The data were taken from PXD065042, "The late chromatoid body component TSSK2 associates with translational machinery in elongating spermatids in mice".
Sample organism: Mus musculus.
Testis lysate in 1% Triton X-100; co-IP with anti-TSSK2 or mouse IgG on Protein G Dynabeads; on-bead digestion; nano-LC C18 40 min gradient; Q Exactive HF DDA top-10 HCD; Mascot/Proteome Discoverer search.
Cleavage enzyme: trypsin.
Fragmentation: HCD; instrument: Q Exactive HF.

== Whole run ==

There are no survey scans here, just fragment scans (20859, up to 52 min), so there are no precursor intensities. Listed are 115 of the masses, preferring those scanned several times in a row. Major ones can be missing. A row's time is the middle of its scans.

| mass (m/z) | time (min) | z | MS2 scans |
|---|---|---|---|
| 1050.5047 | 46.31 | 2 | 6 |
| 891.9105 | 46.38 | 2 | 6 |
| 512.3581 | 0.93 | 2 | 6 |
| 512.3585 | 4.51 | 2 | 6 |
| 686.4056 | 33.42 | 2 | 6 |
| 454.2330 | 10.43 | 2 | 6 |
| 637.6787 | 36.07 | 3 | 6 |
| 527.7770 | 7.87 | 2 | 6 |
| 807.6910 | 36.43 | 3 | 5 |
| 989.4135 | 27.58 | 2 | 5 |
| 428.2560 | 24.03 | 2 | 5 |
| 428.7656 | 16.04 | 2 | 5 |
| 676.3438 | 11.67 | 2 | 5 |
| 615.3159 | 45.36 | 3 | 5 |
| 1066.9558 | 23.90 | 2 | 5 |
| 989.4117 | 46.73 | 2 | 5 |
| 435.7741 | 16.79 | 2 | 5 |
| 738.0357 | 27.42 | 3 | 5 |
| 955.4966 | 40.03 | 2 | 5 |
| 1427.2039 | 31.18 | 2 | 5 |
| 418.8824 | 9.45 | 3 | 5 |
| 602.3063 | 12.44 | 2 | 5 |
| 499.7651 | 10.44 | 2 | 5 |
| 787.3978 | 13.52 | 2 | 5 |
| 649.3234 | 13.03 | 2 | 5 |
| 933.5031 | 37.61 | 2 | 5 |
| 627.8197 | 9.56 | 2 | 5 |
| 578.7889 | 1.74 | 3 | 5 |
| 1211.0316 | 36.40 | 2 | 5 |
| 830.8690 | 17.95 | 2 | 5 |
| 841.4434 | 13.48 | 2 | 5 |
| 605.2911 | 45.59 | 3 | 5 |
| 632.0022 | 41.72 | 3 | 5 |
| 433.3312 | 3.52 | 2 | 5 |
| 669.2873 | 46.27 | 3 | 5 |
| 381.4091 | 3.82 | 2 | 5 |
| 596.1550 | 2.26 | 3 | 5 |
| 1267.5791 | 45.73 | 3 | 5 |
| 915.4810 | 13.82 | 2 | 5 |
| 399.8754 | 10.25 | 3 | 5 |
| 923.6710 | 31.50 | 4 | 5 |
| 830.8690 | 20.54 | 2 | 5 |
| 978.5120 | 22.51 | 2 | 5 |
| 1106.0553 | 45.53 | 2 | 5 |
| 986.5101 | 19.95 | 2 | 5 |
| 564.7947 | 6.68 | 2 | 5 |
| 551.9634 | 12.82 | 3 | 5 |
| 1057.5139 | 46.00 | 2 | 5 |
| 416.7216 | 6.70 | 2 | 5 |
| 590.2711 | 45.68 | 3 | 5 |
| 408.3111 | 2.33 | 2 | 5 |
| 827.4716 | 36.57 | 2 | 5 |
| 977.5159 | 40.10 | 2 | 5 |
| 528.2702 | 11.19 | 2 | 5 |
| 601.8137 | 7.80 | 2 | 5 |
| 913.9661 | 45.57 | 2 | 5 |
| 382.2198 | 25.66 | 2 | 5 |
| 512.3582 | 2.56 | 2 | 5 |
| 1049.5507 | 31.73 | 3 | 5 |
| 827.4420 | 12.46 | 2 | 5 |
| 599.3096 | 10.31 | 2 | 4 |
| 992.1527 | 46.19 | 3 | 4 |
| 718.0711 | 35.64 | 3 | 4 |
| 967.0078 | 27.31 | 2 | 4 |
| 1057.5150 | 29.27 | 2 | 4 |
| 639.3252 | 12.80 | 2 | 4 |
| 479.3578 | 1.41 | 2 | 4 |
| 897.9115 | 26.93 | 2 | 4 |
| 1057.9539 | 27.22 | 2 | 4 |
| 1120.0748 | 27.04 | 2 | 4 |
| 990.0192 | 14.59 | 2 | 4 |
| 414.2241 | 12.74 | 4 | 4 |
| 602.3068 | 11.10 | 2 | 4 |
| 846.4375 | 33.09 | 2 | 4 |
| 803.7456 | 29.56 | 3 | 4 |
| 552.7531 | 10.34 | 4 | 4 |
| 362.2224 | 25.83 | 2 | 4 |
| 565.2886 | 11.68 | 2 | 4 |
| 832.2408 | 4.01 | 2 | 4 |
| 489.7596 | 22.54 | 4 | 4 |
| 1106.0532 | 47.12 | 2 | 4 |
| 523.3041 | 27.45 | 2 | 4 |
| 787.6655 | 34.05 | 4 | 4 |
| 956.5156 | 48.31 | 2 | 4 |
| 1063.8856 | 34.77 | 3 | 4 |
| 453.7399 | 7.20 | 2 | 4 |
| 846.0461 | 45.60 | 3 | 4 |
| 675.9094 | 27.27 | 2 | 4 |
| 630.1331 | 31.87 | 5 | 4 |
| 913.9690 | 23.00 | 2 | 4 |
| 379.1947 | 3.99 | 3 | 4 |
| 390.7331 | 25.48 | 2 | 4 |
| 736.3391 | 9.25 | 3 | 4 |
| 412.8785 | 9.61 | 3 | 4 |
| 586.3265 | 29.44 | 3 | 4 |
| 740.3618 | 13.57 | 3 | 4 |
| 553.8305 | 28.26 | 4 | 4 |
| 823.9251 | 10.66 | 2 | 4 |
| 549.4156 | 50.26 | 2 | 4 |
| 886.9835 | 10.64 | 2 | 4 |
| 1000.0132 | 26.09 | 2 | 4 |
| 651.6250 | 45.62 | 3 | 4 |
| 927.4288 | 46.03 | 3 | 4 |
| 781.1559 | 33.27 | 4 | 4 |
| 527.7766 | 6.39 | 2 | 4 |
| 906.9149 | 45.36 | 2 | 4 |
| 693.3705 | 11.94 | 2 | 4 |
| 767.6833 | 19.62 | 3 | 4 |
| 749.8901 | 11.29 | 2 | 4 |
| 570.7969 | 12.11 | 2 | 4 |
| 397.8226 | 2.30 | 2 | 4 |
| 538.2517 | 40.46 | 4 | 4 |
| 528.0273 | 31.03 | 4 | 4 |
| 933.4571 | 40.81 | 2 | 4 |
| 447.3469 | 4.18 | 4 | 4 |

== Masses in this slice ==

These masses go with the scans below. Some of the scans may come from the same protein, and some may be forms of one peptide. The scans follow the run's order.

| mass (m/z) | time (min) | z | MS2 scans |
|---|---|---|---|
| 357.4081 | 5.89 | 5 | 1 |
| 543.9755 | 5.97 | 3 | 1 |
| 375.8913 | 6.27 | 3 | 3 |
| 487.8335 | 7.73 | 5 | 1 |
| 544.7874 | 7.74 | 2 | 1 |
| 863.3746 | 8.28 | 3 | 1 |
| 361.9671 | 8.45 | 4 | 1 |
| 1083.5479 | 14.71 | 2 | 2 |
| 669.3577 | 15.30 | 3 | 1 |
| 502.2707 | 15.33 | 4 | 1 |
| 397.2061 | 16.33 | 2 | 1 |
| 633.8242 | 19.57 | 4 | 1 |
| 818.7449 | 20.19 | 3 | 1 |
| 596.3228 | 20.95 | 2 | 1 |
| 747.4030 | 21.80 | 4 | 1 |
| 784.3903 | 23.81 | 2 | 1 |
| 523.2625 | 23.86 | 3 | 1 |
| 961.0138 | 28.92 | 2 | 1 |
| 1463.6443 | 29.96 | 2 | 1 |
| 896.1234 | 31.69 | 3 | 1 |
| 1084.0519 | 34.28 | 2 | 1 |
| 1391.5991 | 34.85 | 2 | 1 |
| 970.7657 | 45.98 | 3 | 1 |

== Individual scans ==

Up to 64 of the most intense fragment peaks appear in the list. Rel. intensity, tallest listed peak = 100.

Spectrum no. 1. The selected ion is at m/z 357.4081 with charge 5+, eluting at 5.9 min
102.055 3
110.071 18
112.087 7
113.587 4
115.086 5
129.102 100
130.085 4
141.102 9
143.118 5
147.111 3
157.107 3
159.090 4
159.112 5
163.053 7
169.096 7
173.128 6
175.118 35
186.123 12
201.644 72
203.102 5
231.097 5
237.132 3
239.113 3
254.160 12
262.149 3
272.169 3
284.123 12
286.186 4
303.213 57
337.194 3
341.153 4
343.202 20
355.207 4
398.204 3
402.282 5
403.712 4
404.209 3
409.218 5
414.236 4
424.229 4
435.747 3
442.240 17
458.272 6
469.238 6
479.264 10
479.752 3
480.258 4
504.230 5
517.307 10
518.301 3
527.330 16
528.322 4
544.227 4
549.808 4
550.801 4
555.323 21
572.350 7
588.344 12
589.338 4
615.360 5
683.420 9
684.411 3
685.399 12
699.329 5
Sequence: RPTSIKTEGKPADVKR [very strong]
Assigned peaks: 102.055 (immonium E) | 112.087 (immonium R-NH3) | 141.102 (internal-PA-CO) | 157.107 (y1-H2O) | 169.096 (internal-PA) | 175.118 (y1) | 186.123 (internal-GK) | 201.644 (y3++) | 203.102 (internal-TE-CO) | 231.097 (internal-TE) | 237.132 (b2-NH3) | 254.160 (b2) | 284.123 (internal-PAD) | 286.186 (y2-NH3) | 303.213 (y2) | 337.194 (b3-H2O) | 343.202 (y6++) | 355.207 (b3) | 402.282 (y3) | 414.236 (internal-ADVK) | 424.229 (b4-H2O) | 442.240 (b4) | 517.307 (y4) | 527.330 (a5) | 550.801 (y10++) | 555.323 (b5) | 588.344 (y5) | 589.338 (b11-H2O++) | 683.420 (b6) | 685.399 (y6)

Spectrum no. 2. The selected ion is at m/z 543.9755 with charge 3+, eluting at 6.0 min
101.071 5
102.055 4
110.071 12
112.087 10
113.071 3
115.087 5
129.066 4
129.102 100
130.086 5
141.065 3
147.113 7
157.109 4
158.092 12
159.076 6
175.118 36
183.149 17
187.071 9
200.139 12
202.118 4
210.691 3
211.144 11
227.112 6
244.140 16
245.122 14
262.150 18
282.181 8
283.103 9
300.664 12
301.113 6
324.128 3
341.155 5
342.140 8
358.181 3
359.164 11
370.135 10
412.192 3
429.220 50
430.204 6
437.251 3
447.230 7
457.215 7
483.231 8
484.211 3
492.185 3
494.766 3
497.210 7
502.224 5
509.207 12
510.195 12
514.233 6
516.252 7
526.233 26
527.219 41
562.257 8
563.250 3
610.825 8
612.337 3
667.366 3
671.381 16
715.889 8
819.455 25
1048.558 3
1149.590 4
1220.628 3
Sequence: AKPLATTQPAKTSTSK [strong]
Assigned peaks: 101.071 (immonium Q) | 129.102 (y1-H2O) | 130.086 (y1-NH3) | 147.113 (y1) | 200.139 (b2) | 610.825 (y12++) | 667.366 (y13++) | 715.889 (y14++) | 819.455 (y8) | 1048.558 (y10) | 1149.590 (y11) | 1220.628 (y12)

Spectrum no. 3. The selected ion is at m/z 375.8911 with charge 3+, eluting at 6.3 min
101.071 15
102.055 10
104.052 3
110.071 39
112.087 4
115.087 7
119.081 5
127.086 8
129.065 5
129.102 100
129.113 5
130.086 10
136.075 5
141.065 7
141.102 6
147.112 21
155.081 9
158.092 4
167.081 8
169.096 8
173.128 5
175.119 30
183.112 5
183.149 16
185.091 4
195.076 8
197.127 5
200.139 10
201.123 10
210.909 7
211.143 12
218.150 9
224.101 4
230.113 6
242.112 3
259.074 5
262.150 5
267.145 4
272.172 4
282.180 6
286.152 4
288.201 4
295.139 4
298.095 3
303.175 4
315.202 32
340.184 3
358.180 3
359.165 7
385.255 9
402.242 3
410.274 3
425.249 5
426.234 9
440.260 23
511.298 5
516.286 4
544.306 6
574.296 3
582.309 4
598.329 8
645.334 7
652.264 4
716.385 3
Relative to scan 2, this peptide measures about 504.25 Da lighter. The peaks in common include scan 2's b2 and y1. Moved by the same mass: scan 2's y8 to 315.202 (y3 here), y10 to 544.306 (y5 here), y12 to 716.385 (y7 here).
Sequence: AKPLATTQPAK [very strong]
Assigned peaks: 101.071 (immonium Q) | 129.102 (y1-H2O) | 130.086 (y1-NH3) | 147.112 (y1) | 183.112 (b2-NH3) | 197.127 (b4-NH3++) | 200.139 (b2) | 201.123 (y2-NH3) | 218.150 (y2) | 282.180 (internal-PLA) | 315.202 (y3) | 410.274 (b4) | 425.249 (y4-H2O) | 426.234 (y4-NH3) | 544.306 (y5) | 716.385 (y7)

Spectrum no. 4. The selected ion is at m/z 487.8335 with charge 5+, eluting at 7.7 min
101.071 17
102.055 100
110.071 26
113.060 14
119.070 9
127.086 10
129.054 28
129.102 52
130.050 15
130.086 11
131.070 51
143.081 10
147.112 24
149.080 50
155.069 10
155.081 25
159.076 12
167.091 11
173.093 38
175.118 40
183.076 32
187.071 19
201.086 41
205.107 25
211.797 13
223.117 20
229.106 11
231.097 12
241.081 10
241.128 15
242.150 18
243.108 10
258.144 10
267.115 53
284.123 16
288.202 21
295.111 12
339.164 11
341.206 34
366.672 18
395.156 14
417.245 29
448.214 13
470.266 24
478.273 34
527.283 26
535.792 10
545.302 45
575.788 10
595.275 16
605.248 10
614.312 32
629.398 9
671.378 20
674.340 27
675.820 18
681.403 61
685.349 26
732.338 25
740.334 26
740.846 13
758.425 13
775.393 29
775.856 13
Sequence: KKNQEAGHEAAGEEAAEASGPPEK [strong]
Assigned peaks: 101.071 (immonium Q) | 102.055 (immonium E) | 110.071 (immonium H) | 129.102 (b2++) | 130.086 (y1-NH3) | 147.112 (y1) | 258.144 (y2-H2O) | 527.283 (y5) | 614.312 (y6) | 675.820 (b13++) | 685.349 (y7) | 775.856 (b15++)

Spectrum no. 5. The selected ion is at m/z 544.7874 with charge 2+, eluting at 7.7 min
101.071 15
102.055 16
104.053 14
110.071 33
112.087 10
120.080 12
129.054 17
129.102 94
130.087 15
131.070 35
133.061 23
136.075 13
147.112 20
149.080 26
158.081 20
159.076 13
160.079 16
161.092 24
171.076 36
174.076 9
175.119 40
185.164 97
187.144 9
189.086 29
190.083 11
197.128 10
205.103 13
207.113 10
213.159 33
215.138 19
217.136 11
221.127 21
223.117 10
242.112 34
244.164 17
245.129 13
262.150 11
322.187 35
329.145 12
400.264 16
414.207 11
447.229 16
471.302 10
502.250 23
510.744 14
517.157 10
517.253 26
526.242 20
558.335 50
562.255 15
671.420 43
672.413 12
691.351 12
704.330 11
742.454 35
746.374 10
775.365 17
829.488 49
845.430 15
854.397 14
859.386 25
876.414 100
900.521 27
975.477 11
Sequence: IVTADRAATGN [very strong]
Assigned peaks: 112.087 (immonium R-NH3) | 133.061 (y1) | 185.164 (a2) | 190.083 (y2) | 213.159 (b2) | 414.207 (internal-ADRA) | 704.330 (y7) | 775.365 (y8) | 859.386 (y9-NH3) | 876.414 (y9) | 975.477 (y10)

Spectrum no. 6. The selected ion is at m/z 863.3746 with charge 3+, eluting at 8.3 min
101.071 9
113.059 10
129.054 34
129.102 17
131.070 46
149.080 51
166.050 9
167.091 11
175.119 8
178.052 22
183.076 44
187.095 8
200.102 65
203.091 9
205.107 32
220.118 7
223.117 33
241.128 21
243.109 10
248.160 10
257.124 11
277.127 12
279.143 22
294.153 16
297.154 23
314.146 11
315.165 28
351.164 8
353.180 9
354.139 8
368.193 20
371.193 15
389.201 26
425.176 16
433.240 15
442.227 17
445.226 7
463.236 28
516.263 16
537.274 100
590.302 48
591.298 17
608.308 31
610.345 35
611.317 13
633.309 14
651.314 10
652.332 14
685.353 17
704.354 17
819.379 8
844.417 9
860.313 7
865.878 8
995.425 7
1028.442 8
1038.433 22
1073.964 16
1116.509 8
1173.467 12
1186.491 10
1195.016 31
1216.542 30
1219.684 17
Sequence: AQGGQASEEGADRN(+0.98)GGPGEDAAEGQTK [strong]
Assigned peaks: 101.071 (immonium Q) | 129.102 (y1-H2O) | 183.076 (b2-NH3) | 200.102 (b2) | 243.109 (internal-QGG) | 248.160 (y2) | 257.124 (b3) | 314.146 (b4) | 425.176 (b5-NH3) | 433.240 (y4) | 633.309 (y6) | 704.354 (y7) | 819.379 (y8) | 865.878 (y18++) | 1038.433 (y21++) | 1073.964 (y22++) | 1186.491 (y25-NH3++) | 1195.016 (y25++) | 1216.542 (y13)

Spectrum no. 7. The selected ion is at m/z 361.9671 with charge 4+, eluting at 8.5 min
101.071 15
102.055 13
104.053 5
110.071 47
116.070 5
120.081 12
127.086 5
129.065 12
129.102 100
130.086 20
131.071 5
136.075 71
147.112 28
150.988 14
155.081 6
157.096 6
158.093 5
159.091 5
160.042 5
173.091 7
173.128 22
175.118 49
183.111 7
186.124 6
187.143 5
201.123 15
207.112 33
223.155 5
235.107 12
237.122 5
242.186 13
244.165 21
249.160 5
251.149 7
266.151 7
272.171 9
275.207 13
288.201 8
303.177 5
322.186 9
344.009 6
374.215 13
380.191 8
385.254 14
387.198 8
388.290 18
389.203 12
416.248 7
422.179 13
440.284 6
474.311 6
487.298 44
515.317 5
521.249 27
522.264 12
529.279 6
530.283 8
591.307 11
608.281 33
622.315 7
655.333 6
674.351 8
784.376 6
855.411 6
Sequence: TQSLELANSLKIK [weak]
Assigned peaks: 101.071 (immonium Q) | 102.055 (immonium E) | 129.102 (y1-H2O) | 130.086 (y1-NH3) | 147.112 (y1) | 242.186 (y2-H2O) | 388.290 (y3) | 655.333 (b6-NH3)

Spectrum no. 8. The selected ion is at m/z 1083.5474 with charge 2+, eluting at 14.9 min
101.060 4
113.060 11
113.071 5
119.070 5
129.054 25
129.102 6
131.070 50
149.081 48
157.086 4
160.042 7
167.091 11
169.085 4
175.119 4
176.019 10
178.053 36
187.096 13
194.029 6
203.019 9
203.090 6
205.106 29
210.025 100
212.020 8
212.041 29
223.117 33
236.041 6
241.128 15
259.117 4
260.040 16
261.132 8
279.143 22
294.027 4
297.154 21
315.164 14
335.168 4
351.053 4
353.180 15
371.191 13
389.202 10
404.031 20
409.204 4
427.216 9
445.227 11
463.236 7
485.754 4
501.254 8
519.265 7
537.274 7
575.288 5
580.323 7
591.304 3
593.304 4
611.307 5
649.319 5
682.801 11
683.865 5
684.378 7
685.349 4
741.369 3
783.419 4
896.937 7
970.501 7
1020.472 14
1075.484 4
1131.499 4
Sequence: no reliable match

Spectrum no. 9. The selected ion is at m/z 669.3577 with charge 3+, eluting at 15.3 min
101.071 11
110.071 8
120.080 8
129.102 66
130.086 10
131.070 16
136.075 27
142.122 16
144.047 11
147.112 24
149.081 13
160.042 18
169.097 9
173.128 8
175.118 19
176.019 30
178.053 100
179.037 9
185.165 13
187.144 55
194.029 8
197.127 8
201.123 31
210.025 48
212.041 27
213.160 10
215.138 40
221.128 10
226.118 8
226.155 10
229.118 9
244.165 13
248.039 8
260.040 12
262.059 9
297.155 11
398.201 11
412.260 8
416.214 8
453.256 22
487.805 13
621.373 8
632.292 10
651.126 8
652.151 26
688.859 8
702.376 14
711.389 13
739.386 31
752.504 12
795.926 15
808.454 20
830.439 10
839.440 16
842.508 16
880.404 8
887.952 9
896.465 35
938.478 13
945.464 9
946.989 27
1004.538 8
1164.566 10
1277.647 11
Sequence: ITNSLTVLC(+57.02)SEKQKQEK [very strong]
Assigned peaks: 101.071 (immonium Q) | 129.102 (y1-H2O) | 130.086 (y1-NH3) | 147.112 (y1) | 187.144 (a2) | 197.127 (b2-H2O) | 215.138 (b2) | 398.201 (b4-H2O) | 416.214 (b4) | 688.859 (y11++) | 739.386 (y12++) | 795.926 (y13++) | 830.439 (y14-H2O++) | 839.440 (y14++) | 887.952 (y15-NH3++) | 896.465 (y15++) | 938.478 (y16-NH3++) | 946.989 (y16++) | 1004.538 (y8) | 1164.566 (y9) | 1277.647 (y10)

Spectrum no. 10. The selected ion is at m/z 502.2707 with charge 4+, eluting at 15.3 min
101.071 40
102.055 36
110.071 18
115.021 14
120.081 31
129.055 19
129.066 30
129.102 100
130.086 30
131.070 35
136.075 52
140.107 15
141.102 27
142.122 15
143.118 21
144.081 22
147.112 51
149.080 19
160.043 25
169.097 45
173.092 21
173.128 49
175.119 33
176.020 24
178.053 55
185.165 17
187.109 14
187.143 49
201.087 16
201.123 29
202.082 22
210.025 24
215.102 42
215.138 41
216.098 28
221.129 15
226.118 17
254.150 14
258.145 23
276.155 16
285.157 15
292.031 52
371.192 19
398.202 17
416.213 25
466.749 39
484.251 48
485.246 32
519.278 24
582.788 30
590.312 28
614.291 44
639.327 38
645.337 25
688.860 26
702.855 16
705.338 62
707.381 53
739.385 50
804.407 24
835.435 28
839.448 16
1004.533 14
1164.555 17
The same neutral mass as scan 9, at another charge and at about the same time. Shared peaks include that scan's b2, b4, y1, y8, y9, y11++, y12++ and y14++.
Sequence: ITNSLTVLC(+57.02)SEKQKQEK [very strong]
Assigned peaks: 101.071 (immonium Q) | 102.055 (immonium E) | 129.102 (y1-H2O) | 130.086 (y1-NH3) | 147.112 (y1) | 187.143 (a2) | 215.138 (b2) | 258.145 (y2-H2O) | 276.155 (y2) | 398.202 (b4-H2O) | 416.213 (b4) | 582.788 (y9++) | 639.327 (y10++) | 688.860 (y11++) | 739.385 (y12++) | 839.448 (y14++) | 1004.533 (y8) | 1164.555 (y9)

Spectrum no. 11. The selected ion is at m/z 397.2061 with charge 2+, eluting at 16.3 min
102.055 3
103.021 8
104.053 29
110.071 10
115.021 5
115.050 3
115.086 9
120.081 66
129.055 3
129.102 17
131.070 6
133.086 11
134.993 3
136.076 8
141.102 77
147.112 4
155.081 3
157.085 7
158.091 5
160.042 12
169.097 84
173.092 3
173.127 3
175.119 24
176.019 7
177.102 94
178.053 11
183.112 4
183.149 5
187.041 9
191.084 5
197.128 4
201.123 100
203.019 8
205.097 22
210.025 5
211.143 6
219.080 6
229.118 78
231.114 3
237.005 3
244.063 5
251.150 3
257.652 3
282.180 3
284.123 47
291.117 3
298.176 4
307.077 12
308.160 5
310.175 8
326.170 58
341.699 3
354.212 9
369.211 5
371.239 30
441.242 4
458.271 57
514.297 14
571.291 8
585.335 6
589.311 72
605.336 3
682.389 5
Sequence: GFMSPVR [very strong]
Assigned peaks: 104.053 (immonium M) | 120.081 (immonium F) | 158.091 (y1-NH3) | 175.119 (y1) | 177.102 (a2) | 205.097 (b2) | 354.212 (y3-NH3) | 371.239 (y3) | 441.242 (y4-NH3) | 458.271 (y4) | 589.311 (y5)

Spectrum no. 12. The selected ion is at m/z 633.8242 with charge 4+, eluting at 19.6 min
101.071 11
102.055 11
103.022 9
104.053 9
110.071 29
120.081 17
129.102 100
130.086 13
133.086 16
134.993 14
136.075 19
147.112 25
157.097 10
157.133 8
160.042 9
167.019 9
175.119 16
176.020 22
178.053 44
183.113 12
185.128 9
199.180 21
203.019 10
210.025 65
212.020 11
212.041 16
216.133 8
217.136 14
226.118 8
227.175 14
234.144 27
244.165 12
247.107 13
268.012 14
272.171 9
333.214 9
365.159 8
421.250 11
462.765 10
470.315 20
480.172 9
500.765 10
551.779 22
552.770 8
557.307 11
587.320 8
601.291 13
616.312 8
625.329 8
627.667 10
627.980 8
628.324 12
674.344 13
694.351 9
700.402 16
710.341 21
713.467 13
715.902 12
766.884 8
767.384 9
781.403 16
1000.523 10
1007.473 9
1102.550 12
Sequence: GVGKREEIMITSEPSHDSFVVSK [strong]
Assigned peaks: 102.055 (immonium E) | 104.053 (immonium M) | 110.071 (immonium H) | 120.081 (immonium F) | 129.102 (a2) | 130.086 (y1-NH3) | 147.112 (y1) | 157.097 (b2) | 216.133 (y2-H2O) | 234.144 (y2) | 333.214 (y3) | 500.765 (b9++) | 551.779 (y10++) | 557.307 (b10++) | 710.341 (y13++) | 766.884 (y14++) | 767.384 (y14++ 13C) | 781.403 (y7) | 1000.523 (b9) | 1102.550 (y10)

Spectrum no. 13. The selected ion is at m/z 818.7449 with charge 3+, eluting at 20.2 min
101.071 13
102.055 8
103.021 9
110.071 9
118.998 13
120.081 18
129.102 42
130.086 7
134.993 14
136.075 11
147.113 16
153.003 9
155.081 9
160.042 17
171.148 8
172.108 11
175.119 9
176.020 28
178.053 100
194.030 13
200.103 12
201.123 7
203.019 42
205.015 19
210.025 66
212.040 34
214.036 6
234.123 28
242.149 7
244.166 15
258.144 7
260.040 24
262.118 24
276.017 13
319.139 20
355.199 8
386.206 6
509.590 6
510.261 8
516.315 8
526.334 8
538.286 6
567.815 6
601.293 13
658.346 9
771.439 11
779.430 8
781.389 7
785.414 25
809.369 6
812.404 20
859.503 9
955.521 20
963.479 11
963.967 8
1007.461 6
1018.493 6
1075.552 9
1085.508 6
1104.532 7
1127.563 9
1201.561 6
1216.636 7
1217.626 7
Sequence: QASLQSEKTEFESESQKLQQK selected as M+1 [strong]
Assigned peaks: 101.071 (a1) | 102.055 (immonium E) | 120.081 (immonium F) | 129.102 (y1-H2O) | 130.086 (y1-NH3) | 147.113 (y1) | 172.108 (a2) | 200.103 (b2) | 258.144 (y2-NH3) | 386.206 (y3-NH3) | 510.261 (b5-H2O) | 516.315 (y4) | 538.286 (y9++) | 812.404 (p-H2O+++) | 859.503 (y7) | 963.479 (y16++) | 1018.493 (y17-H2O++) | 1075.552 (y18-NH3++) | 1085.508 (b10-NH3) | 1127.563 (y19++)

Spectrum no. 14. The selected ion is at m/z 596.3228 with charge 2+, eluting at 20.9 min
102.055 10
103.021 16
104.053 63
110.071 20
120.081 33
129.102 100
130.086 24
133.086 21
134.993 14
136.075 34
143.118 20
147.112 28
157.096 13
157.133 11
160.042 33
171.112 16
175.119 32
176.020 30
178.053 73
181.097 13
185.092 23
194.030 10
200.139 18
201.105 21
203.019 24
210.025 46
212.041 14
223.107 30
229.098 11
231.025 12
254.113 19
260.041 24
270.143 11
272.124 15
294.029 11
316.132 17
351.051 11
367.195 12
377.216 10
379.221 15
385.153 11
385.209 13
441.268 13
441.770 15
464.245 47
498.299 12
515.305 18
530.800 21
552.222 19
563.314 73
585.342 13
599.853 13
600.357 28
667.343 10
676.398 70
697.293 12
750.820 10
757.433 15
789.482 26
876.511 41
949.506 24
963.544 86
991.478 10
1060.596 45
Sequence: MPSSLLVSTTR [very strong]
Assigned peaks: 104.053 (immonium M) | 175.119 (y1) | 201.105 (a2) | 229.098 (b2) | 254.113 (internal-PSS-H2O) | 272.124 (internal-PSS) | 316.132 (b3) | 377.216 (y3) | 385.153 (b4-H2O) | 385.209 (internal-PSSL) | 464.245 (y4) | 530.800 (y10++) | 563.314 (y5) | 676.398 (y6) | 789.482 (y7) | 876.511 (y8) | 963.544 (y9) | 1060.596 (y10)

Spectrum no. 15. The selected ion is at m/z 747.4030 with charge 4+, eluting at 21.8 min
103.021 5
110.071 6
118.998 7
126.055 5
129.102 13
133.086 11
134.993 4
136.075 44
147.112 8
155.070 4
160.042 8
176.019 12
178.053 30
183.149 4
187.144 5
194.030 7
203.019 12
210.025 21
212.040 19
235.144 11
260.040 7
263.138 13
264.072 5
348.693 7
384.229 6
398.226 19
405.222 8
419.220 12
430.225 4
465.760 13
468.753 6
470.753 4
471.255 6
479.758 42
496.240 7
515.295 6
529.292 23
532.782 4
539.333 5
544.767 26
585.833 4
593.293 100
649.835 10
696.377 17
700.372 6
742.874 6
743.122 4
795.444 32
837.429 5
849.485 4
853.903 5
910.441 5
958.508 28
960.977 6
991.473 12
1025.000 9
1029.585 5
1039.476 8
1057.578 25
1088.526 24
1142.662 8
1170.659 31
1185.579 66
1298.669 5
Sequence: GKIVDFIKDLDSTHVM(+15.99)IVVNYIFFR selected as M+1 [very weak]
Assigned peaks: 110.071 (immonium H) | 136.075 (immonium Y) | 430.225 (y6++) | 479.758 (y7++) | 529.292 (y8++) | 585.833 (y9++) | 700.372 (y11-NH3++) | 958.508 (y7) | 1057.578 (y8) | 1170.659 (y9)

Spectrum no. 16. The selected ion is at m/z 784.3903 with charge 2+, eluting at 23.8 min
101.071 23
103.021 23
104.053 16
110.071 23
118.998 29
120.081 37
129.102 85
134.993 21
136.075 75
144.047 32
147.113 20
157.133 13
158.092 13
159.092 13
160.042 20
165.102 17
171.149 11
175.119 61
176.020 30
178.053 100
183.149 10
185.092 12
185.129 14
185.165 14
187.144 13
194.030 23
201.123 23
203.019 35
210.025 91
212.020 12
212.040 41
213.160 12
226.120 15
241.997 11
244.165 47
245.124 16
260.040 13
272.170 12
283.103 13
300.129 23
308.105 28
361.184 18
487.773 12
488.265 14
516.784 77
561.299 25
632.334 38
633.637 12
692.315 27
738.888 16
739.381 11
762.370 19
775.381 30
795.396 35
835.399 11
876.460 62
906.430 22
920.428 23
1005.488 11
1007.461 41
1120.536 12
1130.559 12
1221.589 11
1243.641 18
Sequence: FC(+57.02)LDRPLTTAMSR [strong]
Assigned peaks: 104.053 (immonium M) | 120.081 (immonium F) | 158.092 (y1-NH3) | 175.119 (y1) | 245.124 (y2-NH3) | 308.105 (b2) | 516.784 (y9++) | 692.315 (b5) | 775.381 (p-H2O++) | 876.460 (y8) | 1130.559 (y10-NH3) | 1243.641 (y11-NH3)

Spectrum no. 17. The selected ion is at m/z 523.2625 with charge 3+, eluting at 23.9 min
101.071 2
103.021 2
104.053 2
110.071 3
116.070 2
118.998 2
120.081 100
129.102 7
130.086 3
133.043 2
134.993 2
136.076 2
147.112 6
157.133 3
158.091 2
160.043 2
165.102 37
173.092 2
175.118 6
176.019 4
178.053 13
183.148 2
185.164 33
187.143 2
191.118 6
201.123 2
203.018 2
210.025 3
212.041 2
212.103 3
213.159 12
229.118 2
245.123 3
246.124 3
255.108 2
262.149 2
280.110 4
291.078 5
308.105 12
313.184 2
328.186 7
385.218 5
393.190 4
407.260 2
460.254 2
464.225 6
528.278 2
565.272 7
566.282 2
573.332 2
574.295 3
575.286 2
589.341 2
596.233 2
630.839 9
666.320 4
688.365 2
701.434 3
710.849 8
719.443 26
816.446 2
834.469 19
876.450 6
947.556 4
Same neutral mass as scan 16, at another charge and at about the same time. The peaks in common include scan 16's b2, y1 and y8.
Sequence: FC(+57.02)LDRPLTTAMSR [very strong]
Assigned peaks: 104.053 (immonium M) | 120.081 (immonium F) | 133.043 (immonium C(cam)) | 158.091 (y1-NH3) | 173.092 (internal-TA) | 175.118 (y1) | 201.123 (internal-LD-CO) | 229.118 (internal-LD) | 245.123 (y2-NH3) | 262.149 (y2) | 280.110 (a2) | 308.105 (b2) | 385.218 (internal-LDR) | 393.190 (y3) | 464.225 (y4) | 565.272 (y5) | 574.295 (y10++) | 630.839 (y11++) | 666.320 (y6) | 710.849 (y12++) | 876.450 (y8)
Further peaks fit a co-eluting peptide: VLDPSKFLK (2+), giving 147.112 (y1) | 213.159 (b2) | 328.186 (b3) | 407.260 (y3) | 719.443 (y6) | 834.469 (y7) | 947.556 (y8)

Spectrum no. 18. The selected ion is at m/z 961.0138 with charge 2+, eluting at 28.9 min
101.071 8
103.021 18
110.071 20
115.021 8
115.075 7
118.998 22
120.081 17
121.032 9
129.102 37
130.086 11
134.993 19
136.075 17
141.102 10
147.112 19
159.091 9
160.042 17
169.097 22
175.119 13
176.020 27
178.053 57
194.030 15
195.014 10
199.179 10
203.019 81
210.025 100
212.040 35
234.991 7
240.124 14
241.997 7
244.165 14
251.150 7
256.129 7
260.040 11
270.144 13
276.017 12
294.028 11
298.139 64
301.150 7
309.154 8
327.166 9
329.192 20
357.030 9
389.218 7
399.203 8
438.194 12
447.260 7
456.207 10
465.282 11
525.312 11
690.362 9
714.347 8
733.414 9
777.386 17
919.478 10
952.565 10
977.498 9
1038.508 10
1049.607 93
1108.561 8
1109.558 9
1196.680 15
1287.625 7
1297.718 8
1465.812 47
Sequence: SAPAEPATFPPISGVGLPGR [strong]
Assigned peaks: 120.081 (immonium F) | 175.119 (y1) | 256.129 (b3) | 270.144 (internal-PAT) | 298.139 (internal-PAE) | 301.150 (internal-SGVG) | 309.154 (b4-H2O) | 327.166 (b4) | 329.192 (y3) | 438.194 (b5-H2O) | 456.207 (b5) | 525.312 (y11++) | 733.414 (y15++) | 952.565 (y10) | 1049.607 (y11) | 1196.680 (y12) | 1297.718 (y13) | 1465.812 (y15)

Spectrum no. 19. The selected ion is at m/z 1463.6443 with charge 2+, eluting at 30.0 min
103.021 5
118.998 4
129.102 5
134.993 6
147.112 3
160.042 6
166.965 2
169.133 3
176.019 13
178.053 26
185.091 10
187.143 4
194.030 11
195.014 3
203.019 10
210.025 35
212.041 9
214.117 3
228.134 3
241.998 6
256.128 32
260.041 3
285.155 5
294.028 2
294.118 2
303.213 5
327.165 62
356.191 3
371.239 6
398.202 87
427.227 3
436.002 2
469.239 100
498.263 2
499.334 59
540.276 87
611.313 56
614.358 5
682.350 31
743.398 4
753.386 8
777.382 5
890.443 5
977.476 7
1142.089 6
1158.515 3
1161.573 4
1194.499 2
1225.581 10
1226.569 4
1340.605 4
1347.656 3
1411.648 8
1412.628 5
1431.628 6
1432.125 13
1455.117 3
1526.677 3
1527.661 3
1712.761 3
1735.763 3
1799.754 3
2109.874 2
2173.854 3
Sequence: (+42.01)-AAAAAAAAAAGDSDSWDADTFSM(+15.99)EDPVRK [very strong]
Assigned peaks: 129.102 (y1-H2O) | 147.112 (y1) | 185.091 (b2) | 214.117 (internal-AAA) | 228.134 (a3) | 256.128 (b3) | 285.155 (internal-AAAA) | 303.213 (y2) | 327.165 (b4) | 398.202 (b5) | 469.239 (b6) | 499.334 (y4) | 540.276 (b7) | 611.313 (b8) | 614.358 (y5) | 682.350 (b9) | 743.398 (y6) | 753.386 (b10) | 890.443 (y7) | 977.476 (y8) | 1225.581 (y10) | 1340.605 (y11) | 1347.656 (y12-CH4SO) | 1411.648 (y12) | 1455.117 (p-NH3++) | 1526.677 (y13) | 1712.761 (y14)

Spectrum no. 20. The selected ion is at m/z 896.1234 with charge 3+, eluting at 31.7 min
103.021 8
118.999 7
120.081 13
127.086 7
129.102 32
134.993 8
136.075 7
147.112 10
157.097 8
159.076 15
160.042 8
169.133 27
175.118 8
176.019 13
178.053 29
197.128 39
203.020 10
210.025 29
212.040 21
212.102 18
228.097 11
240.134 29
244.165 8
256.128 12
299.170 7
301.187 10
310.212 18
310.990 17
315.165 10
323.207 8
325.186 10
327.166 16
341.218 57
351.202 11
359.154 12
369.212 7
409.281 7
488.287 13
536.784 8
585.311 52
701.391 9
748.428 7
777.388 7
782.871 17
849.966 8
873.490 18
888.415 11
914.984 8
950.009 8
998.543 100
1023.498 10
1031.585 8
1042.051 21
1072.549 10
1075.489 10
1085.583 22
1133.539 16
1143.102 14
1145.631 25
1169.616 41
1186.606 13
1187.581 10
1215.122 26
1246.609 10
Sequence: ASVGSDSSPAEQTVLATLRDSVAAPTR [strong]
Assigned peaks: 159.076 (b2) | 175.118 (y1) | 240.134 (b3-H2O) | 256.128 (internal-SPA) | 299.170 (y6-NH3++) | 315.165 (b4) | 351.202 (y7++) | 359.154 (internal-EQT) | 585.311 (y11-NH3++) | 701.391 (y7) | 849.966 (y16++) | 950.009 (y18++) | 998.543 (y19++) | 1042.051 (y20++) | 1085.583 (y21++) | 1143.102 (y22++) | 1169.616 (y11-NH3) | 1186.606 (y23++) | 1215.122 (y24++)

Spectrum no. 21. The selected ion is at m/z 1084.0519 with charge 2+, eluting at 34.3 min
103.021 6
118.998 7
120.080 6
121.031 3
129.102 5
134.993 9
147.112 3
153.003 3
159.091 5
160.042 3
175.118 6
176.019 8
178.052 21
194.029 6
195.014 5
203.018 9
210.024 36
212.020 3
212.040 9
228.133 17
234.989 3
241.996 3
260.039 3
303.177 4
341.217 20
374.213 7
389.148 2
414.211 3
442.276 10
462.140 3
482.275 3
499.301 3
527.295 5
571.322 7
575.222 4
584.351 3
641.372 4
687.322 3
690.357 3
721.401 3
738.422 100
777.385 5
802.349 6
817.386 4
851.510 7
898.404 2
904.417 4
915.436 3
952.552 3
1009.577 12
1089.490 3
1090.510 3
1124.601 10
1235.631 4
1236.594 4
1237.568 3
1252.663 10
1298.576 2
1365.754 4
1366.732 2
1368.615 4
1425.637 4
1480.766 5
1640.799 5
Sequence: INLWC(+57.02)DIQDGTIPGPIAQR [very strong]
Assigned peaks: 159.091 (immonium W) | 175.118 (y1) | 228.133 (b2) | 303.177 (y2) | 341.217 (b3) | 374.213 (y3) | 389.148 (internal-C(+57.02)DI) | 414.211 (internal-NLW) | 462.140 (internal-WC(+57.02)D) | 499.301 (a4) | 527.295 (b4) | 575.222 (internal-LWC(+57.02)D) | 584.351 (y5) | 641.372 (y6) | 687.322 (b5) | 721.401 (y7-NH3) | 738.422 (y7) | 802.349 (b6) | 851.510 (y8) | 898.404 (b7-NH3) | 915.436 (b7) | 952.552 (y9) | 1009.577 (y10) | 1124.601 (y11) | 1235.631 (y12-NH3) | 1252.663 (y12) | 1298.576 (b11-H2O) | 1365.754 (y13) | 1480.766 (y14) | 1640.799 (y15)

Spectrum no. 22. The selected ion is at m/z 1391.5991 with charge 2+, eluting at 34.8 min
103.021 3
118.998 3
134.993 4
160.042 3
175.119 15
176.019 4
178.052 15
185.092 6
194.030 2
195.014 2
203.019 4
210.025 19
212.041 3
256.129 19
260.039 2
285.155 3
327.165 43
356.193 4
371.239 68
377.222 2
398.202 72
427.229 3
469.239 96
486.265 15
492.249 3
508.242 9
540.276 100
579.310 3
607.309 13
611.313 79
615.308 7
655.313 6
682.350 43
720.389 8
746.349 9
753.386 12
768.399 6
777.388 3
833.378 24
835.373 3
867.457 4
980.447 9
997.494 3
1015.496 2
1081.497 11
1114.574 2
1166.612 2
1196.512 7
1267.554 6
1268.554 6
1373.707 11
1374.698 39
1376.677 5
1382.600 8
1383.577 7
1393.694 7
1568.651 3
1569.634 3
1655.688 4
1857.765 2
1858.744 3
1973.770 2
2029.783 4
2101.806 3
Relative to scan 19, the neutral mass is about 144.09 Da lighter. The peaks in common include that scan's b3, b4, b5, b6, b7, b8, b9 and b10. Shifted by that mass: that scan's y7 to 746.349 (y6 here), y8 to 833.378 (y7 here), y10 to 1081.497 (y9 here), y11 to 1196.512 (y10 here), y12 to 1267.554 (y11 here).
Sequence: (+42.01)-AAAAAAAAAAGDSDSWDADTFSMEDPVR [very strong]
Assigned peaks: 175.119 (y1) | 185.092 (b2) | 256.129 (b3) | 285.155 (internal-AAAA) | 327.165 (b4) | 371.239 (y3) | 398.202 (b5) | 469.239 (b6) | 486.265 (y4) | 540.276 (b7) | 611.313 (b8) | 615.308 (y5) | 682.350 (b9) | 746.349 (y6) | 753.386 (b10) | 833.378 (y7) | 980.447 (y8) | 1081.497 (y9) | 1196.512 (y10) | 1267.554 (y11) | 1268.554 (y11 13C) | 1568.651 (y13) | 1655.688 (y14) | 1857.765 (y16)

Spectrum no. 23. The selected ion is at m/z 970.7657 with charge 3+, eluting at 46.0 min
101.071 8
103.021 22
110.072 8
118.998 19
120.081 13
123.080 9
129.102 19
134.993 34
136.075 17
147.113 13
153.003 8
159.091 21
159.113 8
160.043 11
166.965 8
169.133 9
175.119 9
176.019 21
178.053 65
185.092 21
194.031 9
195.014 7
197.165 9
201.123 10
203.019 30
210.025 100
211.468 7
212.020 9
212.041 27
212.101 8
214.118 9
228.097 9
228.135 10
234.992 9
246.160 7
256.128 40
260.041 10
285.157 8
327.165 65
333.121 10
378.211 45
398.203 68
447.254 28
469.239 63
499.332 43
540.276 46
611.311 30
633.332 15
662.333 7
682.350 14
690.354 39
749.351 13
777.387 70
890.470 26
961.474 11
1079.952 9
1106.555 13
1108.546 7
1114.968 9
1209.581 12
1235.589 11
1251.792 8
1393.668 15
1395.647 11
Relative to scan 19, the neutral mass is about 16.00 Da lighter. The peaks in common include scan 19's b4, b5, b6, b7, b8, b9, y1 and y4. Shifted by that mass: that scan's y8 to 961.474, y10 to 1209.581, y12 to 1395.647.
Sequence: (+42.01)-AAAAAAAAAAGDSDSWDADTFSMEDPVRK [very strong]
Assigned peaks: 120.081 (immonium F) | 129.102 (y1-H2O) | 147.113 (y1) | 159.091 (immonium W) | 185.092 (b2) | 214.118 (internal-AAA) | 228.135 (a3) | 256.128 (b3) | 285.157 (internal-AAAA) | 327.165 (b4) | 398.203 (b5) | 469.239 (b6) | 499.332 (y4) | 540.276 (b7) | 611.311 (b8) | 682.350 (b9) | 961.474 (y8) | 1108.546 (y9) | 1114.968 (y20++) | 1209.581 (y10) | 1395.647 (y12)

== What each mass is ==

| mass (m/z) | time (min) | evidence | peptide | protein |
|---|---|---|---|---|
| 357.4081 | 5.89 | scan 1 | RPTSIKTEGKPADVKR | Map4 |
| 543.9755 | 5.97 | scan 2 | AKPLATTQPAKTSTSK | Map4 |
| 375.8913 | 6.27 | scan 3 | AKPLATTQPAK | Map4 |
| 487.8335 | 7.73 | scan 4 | KKNQEAGHEAAGEEAAEASGPPEK | Lyar |
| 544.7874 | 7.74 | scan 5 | IVTADRAATGN | Qki |
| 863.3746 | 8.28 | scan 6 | AQGGQASEEGADRN(+0.98)GGPGEDAAEGQTK | Lyar |
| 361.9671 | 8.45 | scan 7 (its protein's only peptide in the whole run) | TQSLELANSLKIK (only a guess) | Sh2d4a, if the peptide is right (rests on one peptide) |
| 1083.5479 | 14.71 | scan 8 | unknown | - |
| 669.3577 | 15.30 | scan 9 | ITNSLTVLC(+57.02)SEKQKQEK | Eif3j1 (or a close relative) |
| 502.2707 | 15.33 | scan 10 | ITNSLTVLC(+57.02)SEKQKQEK | Eif3j1 (or a close relative) |
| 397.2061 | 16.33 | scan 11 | GFMSPVR | Shcbp1l |
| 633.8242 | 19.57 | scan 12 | GVGKREEIMITSEPSHDSFVVSK | Shcbp1l |
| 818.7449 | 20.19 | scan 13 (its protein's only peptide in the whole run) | QASLQSEKTEFESESQKLQQK selected as M+1 | Mia2 (rests on one peptide) |
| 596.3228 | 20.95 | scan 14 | MPSSLLVSTTR | Uncharacterized protein CXorf49 homolog (Q9D454) |
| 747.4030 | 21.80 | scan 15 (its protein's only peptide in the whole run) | GKIVDFIKDLDSTHVM(+15.99)IVVNYIFFR selected as M+1 (only a guess) | Serpina5, if the peptide is right (rests on one peptide) |
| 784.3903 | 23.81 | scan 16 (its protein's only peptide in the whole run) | FC(+57.02)LDRPLTTAMSR | Sfpq (rests on one peptide) |
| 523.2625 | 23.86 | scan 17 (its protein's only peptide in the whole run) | FC(+57.02)LDRPLTTAMSR | Sfpq (rests on one peptide) |
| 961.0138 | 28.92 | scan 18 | SAPAEPATFPPISGVGLPGR | Uncharacterized protein CXorf49 homolog (Q9D454) |
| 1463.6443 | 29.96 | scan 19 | (+42.01)-AAAAAAAAAAGDSDSWDADTFSM(+15.99)EDPVRK | Eif3j1 (or a close relative) |
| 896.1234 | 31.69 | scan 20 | ASVGSDSSPAEQTVLATLRDSVAAPTR | Shcbp1l |
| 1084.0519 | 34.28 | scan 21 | INLWC(+57.02)DIQDGTIPGPIAQR | Shcbp1l |
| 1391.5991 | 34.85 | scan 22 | (+42.01)-AAAAAAAAAAGDSDSWDADTFSMEDPVR | Eif3j1 (or a close relative) |
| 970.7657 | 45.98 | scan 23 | (+42.01)-AAAAAAAAAAGDSDSWDADTFSMEDPVRK | Eif3j1 (or a close relative) |

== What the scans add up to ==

- Scans 1, 2 and 3: 3 peptides of Microtubule-associated protein 4 (Map4, P27546). These scans cover residues 672-687 and 806-821 of its 1125 residues.
- Scans 4 and 6: 2 peptides of Cell growth-regulating nucleolar protein (Lyar, Q08288). These scans cover residues 221-244 and 247-273 of its 388 residues.
- Scans 9, 10, 19, 22 and 23: 3 peptides of Eukaryotic translation initiation factor 3 subunit J-A (Eif3j1, Q3UGC7). These scans cover residues 2-30 and 202-218 of its 261 residues. Each could also come from a close relative.
- Scans 11, 12, 20 and 21: 4 peptides of Testicular spindle-associated protein SHCBP1L (Shcbp1l, Q3TTP0). These scans cover residues 12-45, 270-288 and 432-454 of its 639 residues.
- Scans 14 and 18: 2 peptides of Uncharacterized protein CXorf49 homolog (Q9D454). These scans cover residues 243-253 and 336-355 of its 513 residues.